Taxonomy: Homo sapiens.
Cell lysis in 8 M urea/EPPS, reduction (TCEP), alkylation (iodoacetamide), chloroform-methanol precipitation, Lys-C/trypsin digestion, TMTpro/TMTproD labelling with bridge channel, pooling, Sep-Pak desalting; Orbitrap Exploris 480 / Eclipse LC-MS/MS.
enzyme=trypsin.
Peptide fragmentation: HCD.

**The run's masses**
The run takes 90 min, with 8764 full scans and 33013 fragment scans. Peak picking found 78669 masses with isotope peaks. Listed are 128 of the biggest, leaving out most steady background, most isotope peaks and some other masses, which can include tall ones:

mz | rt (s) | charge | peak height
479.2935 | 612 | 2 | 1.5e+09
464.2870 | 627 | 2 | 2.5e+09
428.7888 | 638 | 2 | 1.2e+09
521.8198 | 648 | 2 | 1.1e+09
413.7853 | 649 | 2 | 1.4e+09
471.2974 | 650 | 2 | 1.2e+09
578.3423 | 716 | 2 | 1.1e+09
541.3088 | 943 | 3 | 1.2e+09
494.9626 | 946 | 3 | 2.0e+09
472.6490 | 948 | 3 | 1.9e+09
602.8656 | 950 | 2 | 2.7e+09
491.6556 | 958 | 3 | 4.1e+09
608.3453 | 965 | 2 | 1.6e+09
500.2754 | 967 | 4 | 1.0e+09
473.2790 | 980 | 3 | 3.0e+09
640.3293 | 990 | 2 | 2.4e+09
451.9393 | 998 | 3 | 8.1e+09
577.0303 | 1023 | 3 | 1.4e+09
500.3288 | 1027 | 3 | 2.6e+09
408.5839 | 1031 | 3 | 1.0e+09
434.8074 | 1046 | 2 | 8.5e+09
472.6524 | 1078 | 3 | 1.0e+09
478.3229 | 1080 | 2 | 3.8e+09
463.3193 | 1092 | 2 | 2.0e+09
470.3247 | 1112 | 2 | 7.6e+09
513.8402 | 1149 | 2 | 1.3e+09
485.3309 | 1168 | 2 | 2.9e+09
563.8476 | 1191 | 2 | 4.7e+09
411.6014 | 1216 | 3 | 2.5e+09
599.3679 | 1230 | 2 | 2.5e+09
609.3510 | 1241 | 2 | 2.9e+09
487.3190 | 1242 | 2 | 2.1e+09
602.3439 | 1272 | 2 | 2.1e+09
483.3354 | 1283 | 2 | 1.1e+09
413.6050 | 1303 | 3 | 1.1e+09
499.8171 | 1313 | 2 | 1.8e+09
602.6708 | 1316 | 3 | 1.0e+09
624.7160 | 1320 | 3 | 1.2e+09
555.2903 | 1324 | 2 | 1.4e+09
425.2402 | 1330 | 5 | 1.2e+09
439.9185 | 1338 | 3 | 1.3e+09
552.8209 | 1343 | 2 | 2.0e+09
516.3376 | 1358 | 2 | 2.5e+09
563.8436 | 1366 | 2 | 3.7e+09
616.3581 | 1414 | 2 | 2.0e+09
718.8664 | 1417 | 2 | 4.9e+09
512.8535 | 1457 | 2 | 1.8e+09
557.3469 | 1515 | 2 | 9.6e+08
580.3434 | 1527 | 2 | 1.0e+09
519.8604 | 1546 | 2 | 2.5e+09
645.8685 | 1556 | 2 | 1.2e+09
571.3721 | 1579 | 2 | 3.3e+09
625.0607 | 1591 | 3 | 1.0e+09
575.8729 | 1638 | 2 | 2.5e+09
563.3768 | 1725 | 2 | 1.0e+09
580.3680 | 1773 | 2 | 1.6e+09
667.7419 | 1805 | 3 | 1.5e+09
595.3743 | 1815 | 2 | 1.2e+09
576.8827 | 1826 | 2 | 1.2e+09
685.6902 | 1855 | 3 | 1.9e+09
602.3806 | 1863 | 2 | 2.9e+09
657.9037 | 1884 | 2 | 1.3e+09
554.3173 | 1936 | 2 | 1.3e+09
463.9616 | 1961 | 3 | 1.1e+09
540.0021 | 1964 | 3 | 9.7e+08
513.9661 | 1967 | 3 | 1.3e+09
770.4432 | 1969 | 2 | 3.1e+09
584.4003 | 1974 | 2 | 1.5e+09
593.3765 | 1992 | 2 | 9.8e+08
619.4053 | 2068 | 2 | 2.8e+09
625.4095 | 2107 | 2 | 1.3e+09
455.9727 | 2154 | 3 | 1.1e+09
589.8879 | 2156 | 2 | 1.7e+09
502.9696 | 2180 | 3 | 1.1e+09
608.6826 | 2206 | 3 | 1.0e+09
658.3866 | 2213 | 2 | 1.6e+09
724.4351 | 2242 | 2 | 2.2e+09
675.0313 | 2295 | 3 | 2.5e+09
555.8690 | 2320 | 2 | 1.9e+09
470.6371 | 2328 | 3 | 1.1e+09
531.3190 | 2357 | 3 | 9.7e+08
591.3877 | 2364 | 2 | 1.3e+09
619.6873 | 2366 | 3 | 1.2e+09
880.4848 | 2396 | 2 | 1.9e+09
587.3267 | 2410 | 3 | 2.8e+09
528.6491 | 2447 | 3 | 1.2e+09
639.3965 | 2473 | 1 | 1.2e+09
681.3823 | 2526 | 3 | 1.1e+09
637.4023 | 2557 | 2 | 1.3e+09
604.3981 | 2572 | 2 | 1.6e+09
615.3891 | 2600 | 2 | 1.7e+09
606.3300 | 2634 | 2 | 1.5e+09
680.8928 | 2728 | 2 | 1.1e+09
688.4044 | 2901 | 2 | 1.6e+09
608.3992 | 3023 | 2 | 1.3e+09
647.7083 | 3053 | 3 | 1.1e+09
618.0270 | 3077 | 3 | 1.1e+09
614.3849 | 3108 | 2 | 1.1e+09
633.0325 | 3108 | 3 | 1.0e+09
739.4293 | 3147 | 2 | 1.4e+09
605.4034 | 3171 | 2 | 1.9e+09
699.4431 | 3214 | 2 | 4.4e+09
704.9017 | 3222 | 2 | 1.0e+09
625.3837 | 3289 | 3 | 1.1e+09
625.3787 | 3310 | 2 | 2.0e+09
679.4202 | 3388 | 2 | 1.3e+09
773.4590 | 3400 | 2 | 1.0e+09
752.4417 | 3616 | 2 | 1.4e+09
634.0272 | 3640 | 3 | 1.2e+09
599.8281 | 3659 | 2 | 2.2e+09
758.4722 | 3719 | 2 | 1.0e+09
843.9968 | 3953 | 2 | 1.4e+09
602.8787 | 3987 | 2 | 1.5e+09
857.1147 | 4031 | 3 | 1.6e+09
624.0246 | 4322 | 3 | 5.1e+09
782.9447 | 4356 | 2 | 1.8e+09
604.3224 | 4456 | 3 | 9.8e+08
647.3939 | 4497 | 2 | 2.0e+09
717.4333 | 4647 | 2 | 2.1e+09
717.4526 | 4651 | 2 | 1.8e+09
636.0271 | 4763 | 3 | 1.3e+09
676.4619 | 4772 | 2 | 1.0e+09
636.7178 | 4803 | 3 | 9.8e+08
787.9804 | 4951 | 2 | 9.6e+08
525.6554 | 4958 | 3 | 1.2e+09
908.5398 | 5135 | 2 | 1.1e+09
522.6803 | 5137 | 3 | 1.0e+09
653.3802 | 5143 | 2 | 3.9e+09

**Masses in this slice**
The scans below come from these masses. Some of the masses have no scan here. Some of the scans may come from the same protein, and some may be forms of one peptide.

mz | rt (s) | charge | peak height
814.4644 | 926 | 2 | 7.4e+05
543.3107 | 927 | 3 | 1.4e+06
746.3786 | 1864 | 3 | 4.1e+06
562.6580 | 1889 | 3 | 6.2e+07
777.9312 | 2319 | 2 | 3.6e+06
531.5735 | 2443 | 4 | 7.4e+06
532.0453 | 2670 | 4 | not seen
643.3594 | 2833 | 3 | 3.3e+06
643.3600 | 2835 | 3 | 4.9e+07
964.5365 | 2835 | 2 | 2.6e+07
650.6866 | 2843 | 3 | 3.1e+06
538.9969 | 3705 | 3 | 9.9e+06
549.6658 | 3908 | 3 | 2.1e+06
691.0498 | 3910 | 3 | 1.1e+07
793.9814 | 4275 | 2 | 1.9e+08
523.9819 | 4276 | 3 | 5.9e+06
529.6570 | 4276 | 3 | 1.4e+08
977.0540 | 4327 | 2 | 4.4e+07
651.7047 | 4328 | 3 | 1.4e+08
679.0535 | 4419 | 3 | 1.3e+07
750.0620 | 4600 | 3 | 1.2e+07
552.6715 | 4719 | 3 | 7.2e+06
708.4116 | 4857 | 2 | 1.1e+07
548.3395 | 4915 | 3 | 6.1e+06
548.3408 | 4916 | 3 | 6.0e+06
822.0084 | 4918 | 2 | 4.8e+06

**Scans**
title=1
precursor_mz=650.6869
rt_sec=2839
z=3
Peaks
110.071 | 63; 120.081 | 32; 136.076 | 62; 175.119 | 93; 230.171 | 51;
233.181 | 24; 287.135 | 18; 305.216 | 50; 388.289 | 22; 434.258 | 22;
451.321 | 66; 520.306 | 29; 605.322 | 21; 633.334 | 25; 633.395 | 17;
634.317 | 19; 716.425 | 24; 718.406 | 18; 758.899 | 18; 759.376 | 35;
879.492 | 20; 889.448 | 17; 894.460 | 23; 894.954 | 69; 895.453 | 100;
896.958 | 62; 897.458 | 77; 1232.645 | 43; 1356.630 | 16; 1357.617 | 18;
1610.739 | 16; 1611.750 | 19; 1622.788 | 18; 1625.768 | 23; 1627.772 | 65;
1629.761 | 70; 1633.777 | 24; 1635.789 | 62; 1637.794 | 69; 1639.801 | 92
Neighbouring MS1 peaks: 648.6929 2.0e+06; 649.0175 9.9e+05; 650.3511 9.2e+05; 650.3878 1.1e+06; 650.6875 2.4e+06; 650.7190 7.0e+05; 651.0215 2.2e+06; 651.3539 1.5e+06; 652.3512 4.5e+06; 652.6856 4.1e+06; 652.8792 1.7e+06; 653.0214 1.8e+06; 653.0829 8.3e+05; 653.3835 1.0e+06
Annotation:
m/z 451.321: y1+
m/z 1232.645: y7+
m/z 758.899: y10++
m/z 434.258: b1+
m/z 605.322: b3+
m/z 718.406: b4+
m/z 520.306: a2+
m/z 136.076: immonium Y
m/z 305.216: cleaved tag
Call: (tmtpro)-ENGLPLEYQEK(tmtpro) + a sodium ion in place of a proton (+21.982 Da) (site open) (less likely, 30%)

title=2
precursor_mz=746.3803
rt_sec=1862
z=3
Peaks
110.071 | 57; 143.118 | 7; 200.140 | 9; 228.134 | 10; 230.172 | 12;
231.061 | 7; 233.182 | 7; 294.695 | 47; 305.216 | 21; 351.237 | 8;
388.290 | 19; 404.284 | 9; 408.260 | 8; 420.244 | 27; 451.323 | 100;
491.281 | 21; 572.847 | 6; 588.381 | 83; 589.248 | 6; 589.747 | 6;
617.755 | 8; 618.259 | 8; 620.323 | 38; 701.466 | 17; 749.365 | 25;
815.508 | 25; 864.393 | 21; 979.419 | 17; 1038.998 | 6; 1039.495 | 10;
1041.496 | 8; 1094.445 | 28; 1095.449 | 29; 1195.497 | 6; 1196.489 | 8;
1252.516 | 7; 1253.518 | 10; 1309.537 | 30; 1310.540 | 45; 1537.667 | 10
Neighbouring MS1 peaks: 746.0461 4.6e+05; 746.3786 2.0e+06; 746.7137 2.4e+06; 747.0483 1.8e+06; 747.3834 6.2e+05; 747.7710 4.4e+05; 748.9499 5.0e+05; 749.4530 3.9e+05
Annotation:
m/z 451.323: y1+
m/z 588.381: y2+
m/z 294.695: y2++
m/z 701.466: y3+
m/z 351.237: y3++
m/z 815.508: y4+
m/z 408.260: y4++
m/z 420.244: b1+
m/z 491.281: b2+
m/z 620.323: b3+
m/z 749.365: b4+
m/z 864.393: b5+
m/z 979.419: b6+
m/z 1094.445: b7+
m/z 1195.497: b8+
m/z 1252.516: b9+
m/z 1309.537: b10+
m/z 200.140: int IN-CO
m/z 228.134: int IN
m/z 231.061: int DD
m/z 110.071: immonium H
m/z 305.216: cleaved tag
m/z 1095.449: b7+ isotope
m/z 1310.540: b10+ isotope
Call: (tmtpro)-DAEEDDDTGGINLHK(tmtpro) (almost certain, 99%)

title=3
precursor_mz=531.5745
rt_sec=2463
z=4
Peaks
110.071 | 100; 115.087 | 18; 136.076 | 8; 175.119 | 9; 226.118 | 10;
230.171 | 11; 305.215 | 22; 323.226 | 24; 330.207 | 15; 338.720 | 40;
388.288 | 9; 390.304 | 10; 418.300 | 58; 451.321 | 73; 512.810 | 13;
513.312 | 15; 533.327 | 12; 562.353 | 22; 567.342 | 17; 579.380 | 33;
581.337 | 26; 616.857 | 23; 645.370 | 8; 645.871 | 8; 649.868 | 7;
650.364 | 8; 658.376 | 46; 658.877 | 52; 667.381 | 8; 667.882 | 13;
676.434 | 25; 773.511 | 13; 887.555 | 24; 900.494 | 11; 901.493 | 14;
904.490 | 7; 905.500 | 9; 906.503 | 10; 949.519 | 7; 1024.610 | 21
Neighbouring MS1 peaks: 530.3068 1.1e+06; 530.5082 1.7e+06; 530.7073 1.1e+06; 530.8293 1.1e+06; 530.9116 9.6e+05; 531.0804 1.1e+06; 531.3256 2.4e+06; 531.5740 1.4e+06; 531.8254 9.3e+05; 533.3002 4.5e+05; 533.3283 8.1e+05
Annotation:
m/z 451.321: y1+
m/z 579.380: y2+
m/z 676.434: y3+
m/z 338.720: y3++
m/z 418.300: b1+
m/z 773.511: b4+
m/z 887.555: b5+
m/z 1024.610: b6+
m/z 512.810: b6++
m/z 581.337: b7++
m/z 616.857: b8++
m/z 667.381: b9++
m/z 562.353: y2-NH3+
m/z 330.207: y3-NH3++
m/z 658.376: b9-H2O++
m/z 390.304: a1+
m/z 226.118: int PQ
m/z 110.071: immonium H
m/z 305.215: cleaved tag
m/z 513.312: b6++ isotope
m/z 658.877: b9-H2O++ isotope
m/z 667.882: b9++ isotope
Call: (tmtpro)-LILENHHATIPQK(tmtpro) via the M+1 peak (almost certain, 99%)

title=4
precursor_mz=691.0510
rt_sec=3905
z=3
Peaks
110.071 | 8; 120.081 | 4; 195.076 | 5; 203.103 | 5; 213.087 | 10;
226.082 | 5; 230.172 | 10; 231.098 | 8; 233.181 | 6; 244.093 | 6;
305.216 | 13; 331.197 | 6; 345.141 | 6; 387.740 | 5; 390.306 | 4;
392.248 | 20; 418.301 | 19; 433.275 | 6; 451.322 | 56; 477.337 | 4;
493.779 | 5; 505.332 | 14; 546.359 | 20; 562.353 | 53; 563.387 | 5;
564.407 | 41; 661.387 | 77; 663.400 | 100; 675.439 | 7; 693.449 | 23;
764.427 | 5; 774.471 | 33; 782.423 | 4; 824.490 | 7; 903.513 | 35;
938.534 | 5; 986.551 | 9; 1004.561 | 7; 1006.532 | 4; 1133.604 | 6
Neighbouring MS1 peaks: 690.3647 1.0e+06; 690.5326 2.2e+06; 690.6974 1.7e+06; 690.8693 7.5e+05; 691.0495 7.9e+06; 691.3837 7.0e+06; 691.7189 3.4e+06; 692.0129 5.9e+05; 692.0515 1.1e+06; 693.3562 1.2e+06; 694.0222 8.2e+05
Annotation:
m/z 451.322: y1+
m/z 564.407: y2+
m/z 693.449: y3+
m/z 824.490: y4+
m/z 938.534: y5+
m/z 418.301: b1+
m/z 546.359: b2+
m/z 661.387: b3+
m/z 774.471: b4+
m/z 903.513: b5+
m/z 1004.561: b6+
m/z 1133.604: b7+
m/z 675.439: y3-H2O+
m/z 986.551: b6-H2O+
m/z 390.306: a1+
m/z 203.103: int ET-CO
m/z 213.087: int ET-H2O
m/z 231.098: int ET
m/z 244.093: int QD
m/z 345.141: int TEN
m/z 305.216: cleaved tag
Call: (tmtpro)-IQDLETENMELK(tmtpro) (highly likely, 90%)

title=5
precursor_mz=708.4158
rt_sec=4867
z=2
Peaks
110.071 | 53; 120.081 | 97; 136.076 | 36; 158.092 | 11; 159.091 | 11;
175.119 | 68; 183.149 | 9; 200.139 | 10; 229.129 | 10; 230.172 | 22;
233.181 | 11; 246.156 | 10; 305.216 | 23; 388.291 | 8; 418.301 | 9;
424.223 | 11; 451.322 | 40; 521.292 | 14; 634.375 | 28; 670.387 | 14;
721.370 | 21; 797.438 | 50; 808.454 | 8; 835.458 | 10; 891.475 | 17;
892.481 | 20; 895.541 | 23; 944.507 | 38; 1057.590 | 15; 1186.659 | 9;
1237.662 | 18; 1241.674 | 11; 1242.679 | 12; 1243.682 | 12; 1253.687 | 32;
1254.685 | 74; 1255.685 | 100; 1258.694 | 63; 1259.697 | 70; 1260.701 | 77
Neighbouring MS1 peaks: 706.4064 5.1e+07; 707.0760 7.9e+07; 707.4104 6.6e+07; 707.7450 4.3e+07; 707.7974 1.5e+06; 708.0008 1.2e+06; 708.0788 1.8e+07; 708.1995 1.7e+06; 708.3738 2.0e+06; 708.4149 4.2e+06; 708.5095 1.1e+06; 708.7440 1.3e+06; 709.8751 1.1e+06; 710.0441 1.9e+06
Annotation:
m/z 175.119: y1+
m/z 246.156: y2+
m/z 895.541: y7+
m/z 521.292: b2+
m/z 634.375: b3+
m/z 797.438: b4+
m/z 944.507: b5+
m/z 1057.590: b6+
m/z 158.092: y1-NH3+
m/z 229.129: y2-NH3+
m/z 424.223: int LYF
m/z 120.081: immonium F
m/z 136.076: immonium Y
m/z 305.216: cleaved tag
Call: (tmtpro)-SELYFLIAR (almost certain, 99%)

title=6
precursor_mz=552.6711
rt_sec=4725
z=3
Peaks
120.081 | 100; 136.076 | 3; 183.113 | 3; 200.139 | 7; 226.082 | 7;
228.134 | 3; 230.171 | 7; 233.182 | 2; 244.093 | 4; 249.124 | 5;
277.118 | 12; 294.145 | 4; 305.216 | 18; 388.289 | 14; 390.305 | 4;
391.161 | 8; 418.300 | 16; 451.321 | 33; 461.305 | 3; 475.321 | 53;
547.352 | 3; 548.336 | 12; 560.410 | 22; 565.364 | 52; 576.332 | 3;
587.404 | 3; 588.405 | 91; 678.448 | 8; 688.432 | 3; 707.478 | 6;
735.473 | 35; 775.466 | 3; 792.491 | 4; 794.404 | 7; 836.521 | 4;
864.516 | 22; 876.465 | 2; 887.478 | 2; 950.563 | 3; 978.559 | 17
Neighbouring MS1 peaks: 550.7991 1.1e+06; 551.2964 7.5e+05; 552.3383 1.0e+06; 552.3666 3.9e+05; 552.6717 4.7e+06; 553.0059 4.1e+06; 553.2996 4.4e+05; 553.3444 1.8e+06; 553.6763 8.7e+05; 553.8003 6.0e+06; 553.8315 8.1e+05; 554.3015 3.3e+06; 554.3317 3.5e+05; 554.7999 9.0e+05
Annotation:
m/z 451.321: y1+
m/z 565.364: y2+
m/z 678.448: y3+
m/z 792.491: y4+
m/z 418.300: b1+
m/z 475.321: b2+
m/z 588.405: b3+
m/z 735.473: b4+
m/z 864.516: b5+
m/z 978.559: b6+
m/z 547.352: y2-H2O+
m/z 548.336: y2-NH3+
m/z 775.466: y4-NH3+
m/z 390.305: a1+
m/z 560.410: a3+
m/z 707.478: a4+
m/z 836.521: a5+
m/z 950.563: a6+
m/z 200.139: int NL-CO
m/z 226.082: int EN-H2O
m/z 228.134: int NL
m/z 244.093: int EN
m/z 249.124: int FE-CO
m/z 277.118: int FE
m/z 391.161: int FEN
m/z 120.081: immonium F
m/z 305.216: cleaved tag
Call: (tmtpro)-LGIFENLNK(tmtpro) (almost certain, 99%)

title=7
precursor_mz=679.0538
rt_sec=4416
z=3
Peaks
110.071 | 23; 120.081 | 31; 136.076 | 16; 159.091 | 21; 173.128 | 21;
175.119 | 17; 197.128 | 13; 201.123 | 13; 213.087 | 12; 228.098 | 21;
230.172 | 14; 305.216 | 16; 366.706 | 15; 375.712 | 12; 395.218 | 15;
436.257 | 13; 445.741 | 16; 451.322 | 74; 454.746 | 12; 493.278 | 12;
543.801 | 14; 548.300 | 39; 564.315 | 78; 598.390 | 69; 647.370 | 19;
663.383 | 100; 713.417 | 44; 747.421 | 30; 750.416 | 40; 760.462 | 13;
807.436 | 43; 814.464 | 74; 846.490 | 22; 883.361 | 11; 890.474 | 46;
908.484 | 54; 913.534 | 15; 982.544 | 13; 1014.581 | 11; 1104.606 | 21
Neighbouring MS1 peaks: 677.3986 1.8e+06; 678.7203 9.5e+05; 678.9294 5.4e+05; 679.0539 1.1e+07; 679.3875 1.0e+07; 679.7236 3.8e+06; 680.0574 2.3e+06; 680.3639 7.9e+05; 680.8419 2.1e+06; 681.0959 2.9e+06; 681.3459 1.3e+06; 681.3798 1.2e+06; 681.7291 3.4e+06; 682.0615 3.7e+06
Annotation:
m/z 451.322: y1+
m/z 598.390: y2+
m/z 713.417: y3+
m/z 814.464: y4+
m/z 913.534: y5+
m/z 1014.581: y6+
m/z 436.257: b1+
m/z 493.278: b2+
m/z 564.315: b3+
m/z 663.383: b4+
m/z 750.416: b5+
m/z 807.436: b6+
m/z 908.484: b7+
m/z 890.474: b7-H2O+
m/z 1104.606: b9-H2O+
m/z 173.128: int TV-CO
m/z 201.123: int TV
m/z 120.081: immonium F
m/z 305.216: cleaved tag
Call: (tmtpro)-MGAVSGTLTVTDFK(tmtpro) (almost certain, 99%)

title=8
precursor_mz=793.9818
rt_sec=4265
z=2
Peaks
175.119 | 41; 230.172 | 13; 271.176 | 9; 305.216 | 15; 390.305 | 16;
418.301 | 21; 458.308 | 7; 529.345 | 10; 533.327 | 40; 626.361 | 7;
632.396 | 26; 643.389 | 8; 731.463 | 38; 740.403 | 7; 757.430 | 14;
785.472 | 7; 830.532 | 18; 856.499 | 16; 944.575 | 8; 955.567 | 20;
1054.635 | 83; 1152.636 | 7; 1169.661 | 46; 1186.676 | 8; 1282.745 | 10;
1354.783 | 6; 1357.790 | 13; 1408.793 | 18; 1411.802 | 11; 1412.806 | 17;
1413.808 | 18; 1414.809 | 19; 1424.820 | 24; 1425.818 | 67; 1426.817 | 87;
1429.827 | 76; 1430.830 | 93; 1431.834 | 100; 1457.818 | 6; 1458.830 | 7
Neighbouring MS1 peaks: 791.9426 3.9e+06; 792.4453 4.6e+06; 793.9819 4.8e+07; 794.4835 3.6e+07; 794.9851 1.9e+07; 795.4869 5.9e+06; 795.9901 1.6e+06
Annotation:
m/z 175.119: y1+
m/z 458.308: y4+
m/z 529.345: y5+
m/z 643.389: y6+
m/z 757.430: y7+
m/z 856.499: y8+
m/z 955.567: y9+
m/z 1054.635: y10+
m/z 1169.661: y11+
m/z 418.301: b1+
m/z 533.327: b2+
m/z 632.396: b3+
m/z 731.463: b4+
m/z 830.532: b5+
m/z 944.575: b6+
m/z 1186.676: b9+
m/z 271.176: y2-NH3+
m/z 626.361: y6-NH3+
m/z 740.403: y7-NH3+
m/z 1152.636: y11-NH3+
m/z 390.305: a1+
m/z 785.472: precursor-NH3++
m/z 305.216: cleaved tag
Call: (tmtpro)-IDVVVNNAGILR (almost certain, 99%)

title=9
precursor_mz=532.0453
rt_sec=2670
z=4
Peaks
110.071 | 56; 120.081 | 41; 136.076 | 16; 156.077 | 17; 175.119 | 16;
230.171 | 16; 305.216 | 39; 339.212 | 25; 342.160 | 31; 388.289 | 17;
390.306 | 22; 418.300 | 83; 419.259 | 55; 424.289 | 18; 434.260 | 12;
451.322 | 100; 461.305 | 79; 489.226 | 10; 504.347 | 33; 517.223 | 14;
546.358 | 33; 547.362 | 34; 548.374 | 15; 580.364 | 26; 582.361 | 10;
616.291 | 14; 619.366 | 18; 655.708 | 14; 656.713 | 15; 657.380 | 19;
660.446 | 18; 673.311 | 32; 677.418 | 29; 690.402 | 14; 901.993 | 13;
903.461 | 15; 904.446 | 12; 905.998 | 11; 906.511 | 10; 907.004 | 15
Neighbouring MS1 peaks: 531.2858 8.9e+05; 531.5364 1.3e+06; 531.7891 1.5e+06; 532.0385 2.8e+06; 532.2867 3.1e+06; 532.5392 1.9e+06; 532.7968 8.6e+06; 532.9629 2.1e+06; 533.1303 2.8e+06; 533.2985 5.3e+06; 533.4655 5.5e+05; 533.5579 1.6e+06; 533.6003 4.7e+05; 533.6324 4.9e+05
Annotation:
m/z 175.119: y1+
m/z 619.366: y5+
m/z 690.402: y6+
m/z 434.260: b1+
m/z 110.071: immonium H
m/z 305.216: cleaved tag
Call: (tmtpro)-ELSSSTQGELVAPLHPR (highly likely, 90%)

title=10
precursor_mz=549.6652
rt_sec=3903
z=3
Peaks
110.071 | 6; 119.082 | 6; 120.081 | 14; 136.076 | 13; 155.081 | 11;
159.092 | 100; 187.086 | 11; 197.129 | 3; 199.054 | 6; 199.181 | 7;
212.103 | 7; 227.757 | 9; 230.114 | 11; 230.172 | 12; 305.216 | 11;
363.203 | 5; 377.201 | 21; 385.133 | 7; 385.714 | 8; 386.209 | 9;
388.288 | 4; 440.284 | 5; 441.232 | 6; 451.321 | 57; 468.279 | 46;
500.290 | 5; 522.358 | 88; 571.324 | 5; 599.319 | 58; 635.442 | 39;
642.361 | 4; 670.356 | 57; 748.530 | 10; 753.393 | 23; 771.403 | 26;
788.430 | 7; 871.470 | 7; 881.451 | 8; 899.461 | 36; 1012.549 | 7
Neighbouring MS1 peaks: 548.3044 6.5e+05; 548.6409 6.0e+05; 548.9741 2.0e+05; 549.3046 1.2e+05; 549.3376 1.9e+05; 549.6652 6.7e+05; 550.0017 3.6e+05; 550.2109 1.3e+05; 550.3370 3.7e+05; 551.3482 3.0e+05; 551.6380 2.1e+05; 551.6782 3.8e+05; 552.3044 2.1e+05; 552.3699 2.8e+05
Annotation:
m/z 451.321: y1+
m/z 522.358: y2+
m/z 635.442: y3+
m/z 748.530: y4+
m/z 468.279: b1+
m/z 599.319: b2+
m/z 670.356: b3+
m/z 771.403: b4+
m/z 899.461: b5+
m/z 1012.549: b6+
m/z 753.393: b4-H2O+
m/z 881.451: b5-H2O+
m/z 440.284: a1+
m/z 571.324: a2+
m/z 642.361: a3+
m/z 871.470: a5+
m/z 212.103: int TQ-H2O
m/z 230.114: int TQ
m/z 136.076: immonium Y
m/z 305.216: cleaved tag
Call: (tmtpro)-YMATQLLAK(tmtpro) (almost certain, 99%)

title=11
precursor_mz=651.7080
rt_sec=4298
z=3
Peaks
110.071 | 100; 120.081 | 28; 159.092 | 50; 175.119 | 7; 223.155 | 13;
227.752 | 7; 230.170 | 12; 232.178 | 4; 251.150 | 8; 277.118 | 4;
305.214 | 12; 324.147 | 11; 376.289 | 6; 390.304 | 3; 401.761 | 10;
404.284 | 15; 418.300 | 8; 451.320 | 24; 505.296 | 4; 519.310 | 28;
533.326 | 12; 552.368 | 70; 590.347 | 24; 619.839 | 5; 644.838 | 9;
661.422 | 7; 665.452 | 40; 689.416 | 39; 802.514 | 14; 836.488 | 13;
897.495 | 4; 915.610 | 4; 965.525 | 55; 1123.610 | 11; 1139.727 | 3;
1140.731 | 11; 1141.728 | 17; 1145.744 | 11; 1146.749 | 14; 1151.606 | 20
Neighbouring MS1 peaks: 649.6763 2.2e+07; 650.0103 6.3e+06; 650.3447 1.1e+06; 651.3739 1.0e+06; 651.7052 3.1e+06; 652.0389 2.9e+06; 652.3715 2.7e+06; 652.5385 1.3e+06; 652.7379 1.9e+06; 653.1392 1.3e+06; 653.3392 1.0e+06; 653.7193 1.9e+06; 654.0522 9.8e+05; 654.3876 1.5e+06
Annotation:
m/z 451.320: y1+
m/z 552.368: y2+
m/z 665.452: y3+
m/z 802.514: y4+
m/z 401.761: y4++
m/z 404.284: b1+
m/z 519.310: b2+
m/z 590.347: b3+
m/z 689.416: b4+
m/z 836.488: b5+
m/z 965.525: b6+
m/z 1151.606: b7+
m/z 644.838: b8++
m/z 376.289: a1+
m/z 661.422: a4+
m/z 1123.610: a7+
m/z 223.155: int HI-CO
m/z 251.150: int HI
m/z 277.118: int FE
m/z 324.147: int WH
m/z 110.071: immonium H
m/z 120.081: immonium F
m/z 159.092: immonium W
m/z 305.214: cleaved tag
Call: (tmtpro)-VN(deam)AVFEWHITK(tmtpro) (almost certain, 99%)

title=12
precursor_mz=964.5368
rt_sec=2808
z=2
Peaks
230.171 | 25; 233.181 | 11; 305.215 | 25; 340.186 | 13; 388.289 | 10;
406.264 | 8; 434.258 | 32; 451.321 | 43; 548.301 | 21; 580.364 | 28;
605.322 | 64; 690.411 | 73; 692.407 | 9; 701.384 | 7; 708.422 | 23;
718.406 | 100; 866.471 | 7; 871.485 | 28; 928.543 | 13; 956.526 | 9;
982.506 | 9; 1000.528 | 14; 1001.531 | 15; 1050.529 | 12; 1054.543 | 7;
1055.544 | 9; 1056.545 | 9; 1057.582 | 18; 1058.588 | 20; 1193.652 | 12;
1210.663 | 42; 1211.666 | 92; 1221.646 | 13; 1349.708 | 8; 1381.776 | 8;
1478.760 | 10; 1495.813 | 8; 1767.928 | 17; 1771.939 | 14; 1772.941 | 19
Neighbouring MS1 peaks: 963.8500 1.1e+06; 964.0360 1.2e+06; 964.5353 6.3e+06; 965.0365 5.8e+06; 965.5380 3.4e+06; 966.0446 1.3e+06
Annotation:
m/z 451.321: y1+
m/z 580.364: y2+
m/z 708.422: y3+
m/z 871.485: y4+
m/z 1000.528: y5+
m/z 1210.663: y7+
m/z 434.258: b1+
m/z 548.301: b2+
m/z 605.322: b3+
m/z 718.406: b4+
m/z 928.543: b6+
m/z 1057.582: b7+
m/z 690.411: y3-H2O+
m/z 701.384: b4-NH3+
m/z 406.264: a1+
m/z 340.186: int PLE
m/z 305.215: cleaved tag
m/z 1001.531: y5+ isotope
m/z 1058.588: b7+ isotope
Call: (tmtpro)-ENGLPLEYQEK(tmtpro) (almost certain, 99%)

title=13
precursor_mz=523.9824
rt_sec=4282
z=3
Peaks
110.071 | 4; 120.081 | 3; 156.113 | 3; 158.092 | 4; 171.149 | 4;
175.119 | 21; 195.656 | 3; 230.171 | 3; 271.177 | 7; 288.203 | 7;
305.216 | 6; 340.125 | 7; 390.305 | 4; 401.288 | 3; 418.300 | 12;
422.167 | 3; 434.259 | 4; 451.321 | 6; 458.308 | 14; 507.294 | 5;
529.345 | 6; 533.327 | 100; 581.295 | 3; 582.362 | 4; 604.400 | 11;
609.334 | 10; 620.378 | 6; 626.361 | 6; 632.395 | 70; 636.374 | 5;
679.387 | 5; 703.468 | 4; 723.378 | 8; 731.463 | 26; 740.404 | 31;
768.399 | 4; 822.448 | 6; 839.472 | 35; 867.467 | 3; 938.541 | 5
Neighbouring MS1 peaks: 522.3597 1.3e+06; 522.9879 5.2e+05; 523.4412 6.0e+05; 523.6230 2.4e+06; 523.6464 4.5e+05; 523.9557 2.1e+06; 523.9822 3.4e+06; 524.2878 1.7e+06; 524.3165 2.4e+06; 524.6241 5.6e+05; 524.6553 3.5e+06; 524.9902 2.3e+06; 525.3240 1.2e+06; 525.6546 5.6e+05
Against scan 8, the neutral mass is about 17.02 Da lighter. Recurring here: that scan's b1+, b2+, b3+, b4+, y1+, y4+ and y5+. Moved by the same mass: that scan's y6+ to 626.361, y7+ to 740.404, y8+ to 839.472, y9+ to 938.541.
Annotation:
m/z 175.119: y1+
m/z 288.203: y2+
m/z 401.288: y3+
m/z 458.308: y4+
m/z 529.345: y5+
m/z 626.361: y6+
m/z 740.404: y7+
m/z 839.472: y8+
m/z 938.541: y9+
m/z 418.300: b1+
m/z 533.327: b2+
m/z 632.395: b3+
m/z 731.463: b4+
m/z 158.092: y1-NH3+
m/z 271.177: y2-NH3+
m/z 609.334: y6-NH3+
m/z 723.378: y7-NH3+
m/z 822.448: y8-NH3+
m/z 390.305: a1+
m/z 604.400: a3+
m/z 703.468: a4+
m/z 340.125: int NN(-nh3)AG
m/z 305.216: cleaved tag
Call: (tmtpro)-IDVVVNN(-nh3)AGILR (more likely than not, 70%)

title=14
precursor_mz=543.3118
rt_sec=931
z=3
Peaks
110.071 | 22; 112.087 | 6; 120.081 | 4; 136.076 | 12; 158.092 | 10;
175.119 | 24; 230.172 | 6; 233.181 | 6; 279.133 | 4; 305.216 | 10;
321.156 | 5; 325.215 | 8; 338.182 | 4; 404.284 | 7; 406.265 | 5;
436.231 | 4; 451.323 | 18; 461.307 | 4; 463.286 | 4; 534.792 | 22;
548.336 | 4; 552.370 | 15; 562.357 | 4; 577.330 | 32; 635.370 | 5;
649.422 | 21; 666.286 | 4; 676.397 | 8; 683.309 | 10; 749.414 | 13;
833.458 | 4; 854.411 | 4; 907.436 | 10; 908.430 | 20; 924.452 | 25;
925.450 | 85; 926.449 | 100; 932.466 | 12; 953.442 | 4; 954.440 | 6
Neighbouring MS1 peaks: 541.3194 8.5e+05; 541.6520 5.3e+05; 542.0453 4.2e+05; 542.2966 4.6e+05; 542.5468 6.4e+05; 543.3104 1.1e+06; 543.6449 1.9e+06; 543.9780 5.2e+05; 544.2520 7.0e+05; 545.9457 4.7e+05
Annotation:
m/z 451.323: y1+
m/z 552.370: y2+
m/z 649.422: y3+
m/z 325.215: y3++
m/z 406.265: b1+
m/z 463.286: b2+
m/z 577.330: b3+
m/z 676.397: b4+
m/z 305.216: cleaved tag
Call: (tmtpro)-TGNVSSEPTK(tmtpro) (almost certain, 99%)

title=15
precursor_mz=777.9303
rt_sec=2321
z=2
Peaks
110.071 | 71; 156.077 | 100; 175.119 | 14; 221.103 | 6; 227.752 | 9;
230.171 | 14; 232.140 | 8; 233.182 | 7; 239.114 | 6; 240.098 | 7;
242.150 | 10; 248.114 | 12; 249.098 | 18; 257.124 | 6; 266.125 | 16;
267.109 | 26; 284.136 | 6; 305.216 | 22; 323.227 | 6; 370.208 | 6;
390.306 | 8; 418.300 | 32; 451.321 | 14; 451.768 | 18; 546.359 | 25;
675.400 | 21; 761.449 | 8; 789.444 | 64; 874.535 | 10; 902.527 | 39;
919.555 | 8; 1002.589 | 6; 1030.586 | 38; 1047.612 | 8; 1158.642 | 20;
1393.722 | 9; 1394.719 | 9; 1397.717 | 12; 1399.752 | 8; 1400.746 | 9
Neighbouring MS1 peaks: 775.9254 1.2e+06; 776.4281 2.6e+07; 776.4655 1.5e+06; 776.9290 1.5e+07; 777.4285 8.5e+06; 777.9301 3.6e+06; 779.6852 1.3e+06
Annotation:
m/z 156.077: y1+
m/z 284.136: y2+
m/z 418.300: b1+
m/z 546.359: b2+
m/z 675.400: b3+
m/z 789.444: b4+
m/z 902.527: b5+
m/z 1030.586: b6+
m/z 1158.642: b7+
m/z 266.125: y2-H2O+
m/z 267.109: y2-NH3+
m/z 390.306: a1+
m/z 761.449: a4+
m/z 874.535: a5+
m/z 1002.589: a6+
m/z 242.150: int LQ
m/z 257.124: int QQ
m/z 370.208: int LQQ
m/z 110.071: immonium H
m/z 305.216: cleaved tag
Call: (tmtpro)-LQENLQQLQH (almost certain, 99%)

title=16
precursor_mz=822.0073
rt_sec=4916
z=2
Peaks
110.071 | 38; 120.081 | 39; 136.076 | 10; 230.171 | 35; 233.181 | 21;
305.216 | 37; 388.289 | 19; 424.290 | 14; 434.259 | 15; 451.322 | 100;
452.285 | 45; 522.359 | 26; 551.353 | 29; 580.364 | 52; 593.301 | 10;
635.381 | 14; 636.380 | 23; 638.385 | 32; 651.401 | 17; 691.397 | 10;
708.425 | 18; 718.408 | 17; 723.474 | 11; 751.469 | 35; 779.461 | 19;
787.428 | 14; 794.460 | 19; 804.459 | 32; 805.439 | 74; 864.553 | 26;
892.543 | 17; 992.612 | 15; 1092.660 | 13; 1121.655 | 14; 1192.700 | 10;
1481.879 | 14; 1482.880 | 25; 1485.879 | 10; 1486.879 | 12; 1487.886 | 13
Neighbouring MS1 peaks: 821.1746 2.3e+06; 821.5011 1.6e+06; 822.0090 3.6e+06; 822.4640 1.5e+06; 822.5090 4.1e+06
Annotation:
m/z 451.322: y1+
m/z 522.359: y2+
m/z 651.401: y3+
m/z 779.461: y4+
m/z 892.543: y5+
m/z 1092.660: y7+
m/z 452.285: b1+
m/z 551.353: b2+
m/z 638.385: b3+
m/z 751.469: b4+
m/z 864.553: b5+
m/z 992.612: b6+
m/z 1121.655: b7+
m/z 1192.700: b8+
m/z 424.290: a1+
m/z 723.474: a4+
m/z 120.081: immonium F
m/z 305.216: cleaved tag
Call: (tmtpro)-FVSLLQEAK(tmtpro) (almost certain, 99%)

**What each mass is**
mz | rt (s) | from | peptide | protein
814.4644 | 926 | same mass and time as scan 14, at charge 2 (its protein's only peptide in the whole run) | (tmtpro)-TGNVSSEPTK(tmtpro) | BBX (rests on one peptide)
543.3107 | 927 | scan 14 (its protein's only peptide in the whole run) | (tmtpro)-TGNVSSEPTK(tmtpro) | BBX (rests on one peptide)
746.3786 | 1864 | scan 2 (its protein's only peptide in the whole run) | (tmtpro)-DAEEDDDTGGINLHK(tmtpro) | DDX10 (rests on one peptide)
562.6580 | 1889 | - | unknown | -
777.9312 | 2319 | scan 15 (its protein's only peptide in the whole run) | (tmtpro)-LQENLQQLQH | STX12 (rests on one peptide)
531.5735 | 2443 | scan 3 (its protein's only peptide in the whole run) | (tmtpro)-LILENHHATIPQK(tmtpro) via the M+1 peak | PLEKHG3 (rests on one peptide)
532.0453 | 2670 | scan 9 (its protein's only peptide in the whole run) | (tmtpro)-ELSSSTQGELVAPLHPR | PLEKHG3 (rests on one peptide)
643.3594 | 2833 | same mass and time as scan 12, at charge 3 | (tmtpro)-ENGLPLEYQEK(tmtpro) | GGCT
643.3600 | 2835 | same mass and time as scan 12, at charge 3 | (tmtpro)-ENGLPLEYQEK(tmtpro) | GGCT
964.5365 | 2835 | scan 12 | (tmtpro)-ENGLPLEYQEK(tmtpro) | GGCT
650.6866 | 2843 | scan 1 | (tmtpro)-ENGLPLEYQEK(tmtpro) with a sodium ion in place of a proton (+21.982 Da) (unlocalised) (only a guess) | GGCT, if the peptide is right
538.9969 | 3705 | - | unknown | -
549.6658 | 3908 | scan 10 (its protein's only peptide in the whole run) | (tmtpro)-YMATQLLAK(tmtpro) | MICAL3 (rests on one peptide)
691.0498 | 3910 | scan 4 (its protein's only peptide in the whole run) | (tmtpro)-IQDLETENMELK(tmtpro) | GULP1 (rests on one peptide)
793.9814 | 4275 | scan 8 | (tmtpro)-IDVVVNNAGILR | HSD17B4
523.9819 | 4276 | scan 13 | (tmtpro)-IDVVVNN(-nh3)AGILR (uncertain) | HSD17B4, if the peptide is right
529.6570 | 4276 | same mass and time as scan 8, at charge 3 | (tmtpro)-IDVVVNNAGILR | HSD17B4
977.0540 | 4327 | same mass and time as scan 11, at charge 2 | (tmtpro)-VN(deam)AVFEWHITK(tmtpro) | HSD17B4
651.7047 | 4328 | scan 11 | (tmtpro)-VN(deam)AVFEWHITK(tmtpro) | HSD17B4
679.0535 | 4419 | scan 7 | (tmtpro)-MGAVSGTLTVTDFK(tmtpro) | MTMR1
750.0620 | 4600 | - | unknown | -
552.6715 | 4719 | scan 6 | (tmtpro)-LGIFENLNK(tmtpro) | MTMR1
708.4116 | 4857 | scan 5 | (tmtpro)-SELYFLIAR | PHIP (or a close relative)
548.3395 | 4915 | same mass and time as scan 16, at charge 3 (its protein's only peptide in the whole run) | (tmtpro)-FVSLLQEAK(tmtpro) | E2F4 (or a close relative) (rests on one peptide)
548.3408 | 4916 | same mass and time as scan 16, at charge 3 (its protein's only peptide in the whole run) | (tmtpro)-FVSLLQEAK(tmtpro) | E2F4 (or a close relative) (rests on one peptide)
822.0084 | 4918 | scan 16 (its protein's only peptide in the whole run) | (tmtpro)-FVSLLQEAK(tmtpro) | E2F4 (or a close relative) (rests on one peptide)

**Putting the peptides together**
- Scans 3 and 9: 2 peptides of Pleckstrin homology domain-containing family G member 3 (PLEKHG3, A1L390). These scans cover residues 392-404 and 890-906 of its 1219 residues.
- Scans 6 and 7: 2 peptides of Phosphatidylinositol-3-phosphate phosphatase MTMR1 (MTMR1, Q13613). These scans cover residues 120-133 and 194-202 of its 665 residues.
- Scans 8 and 11: 2 peptides of Peroxisomal multifunctional enzyme type 2 (HSD17B4, P51659). These scans cover residues 93-104 and 646-656 of its 736 residues. Scan 13 may belong here too.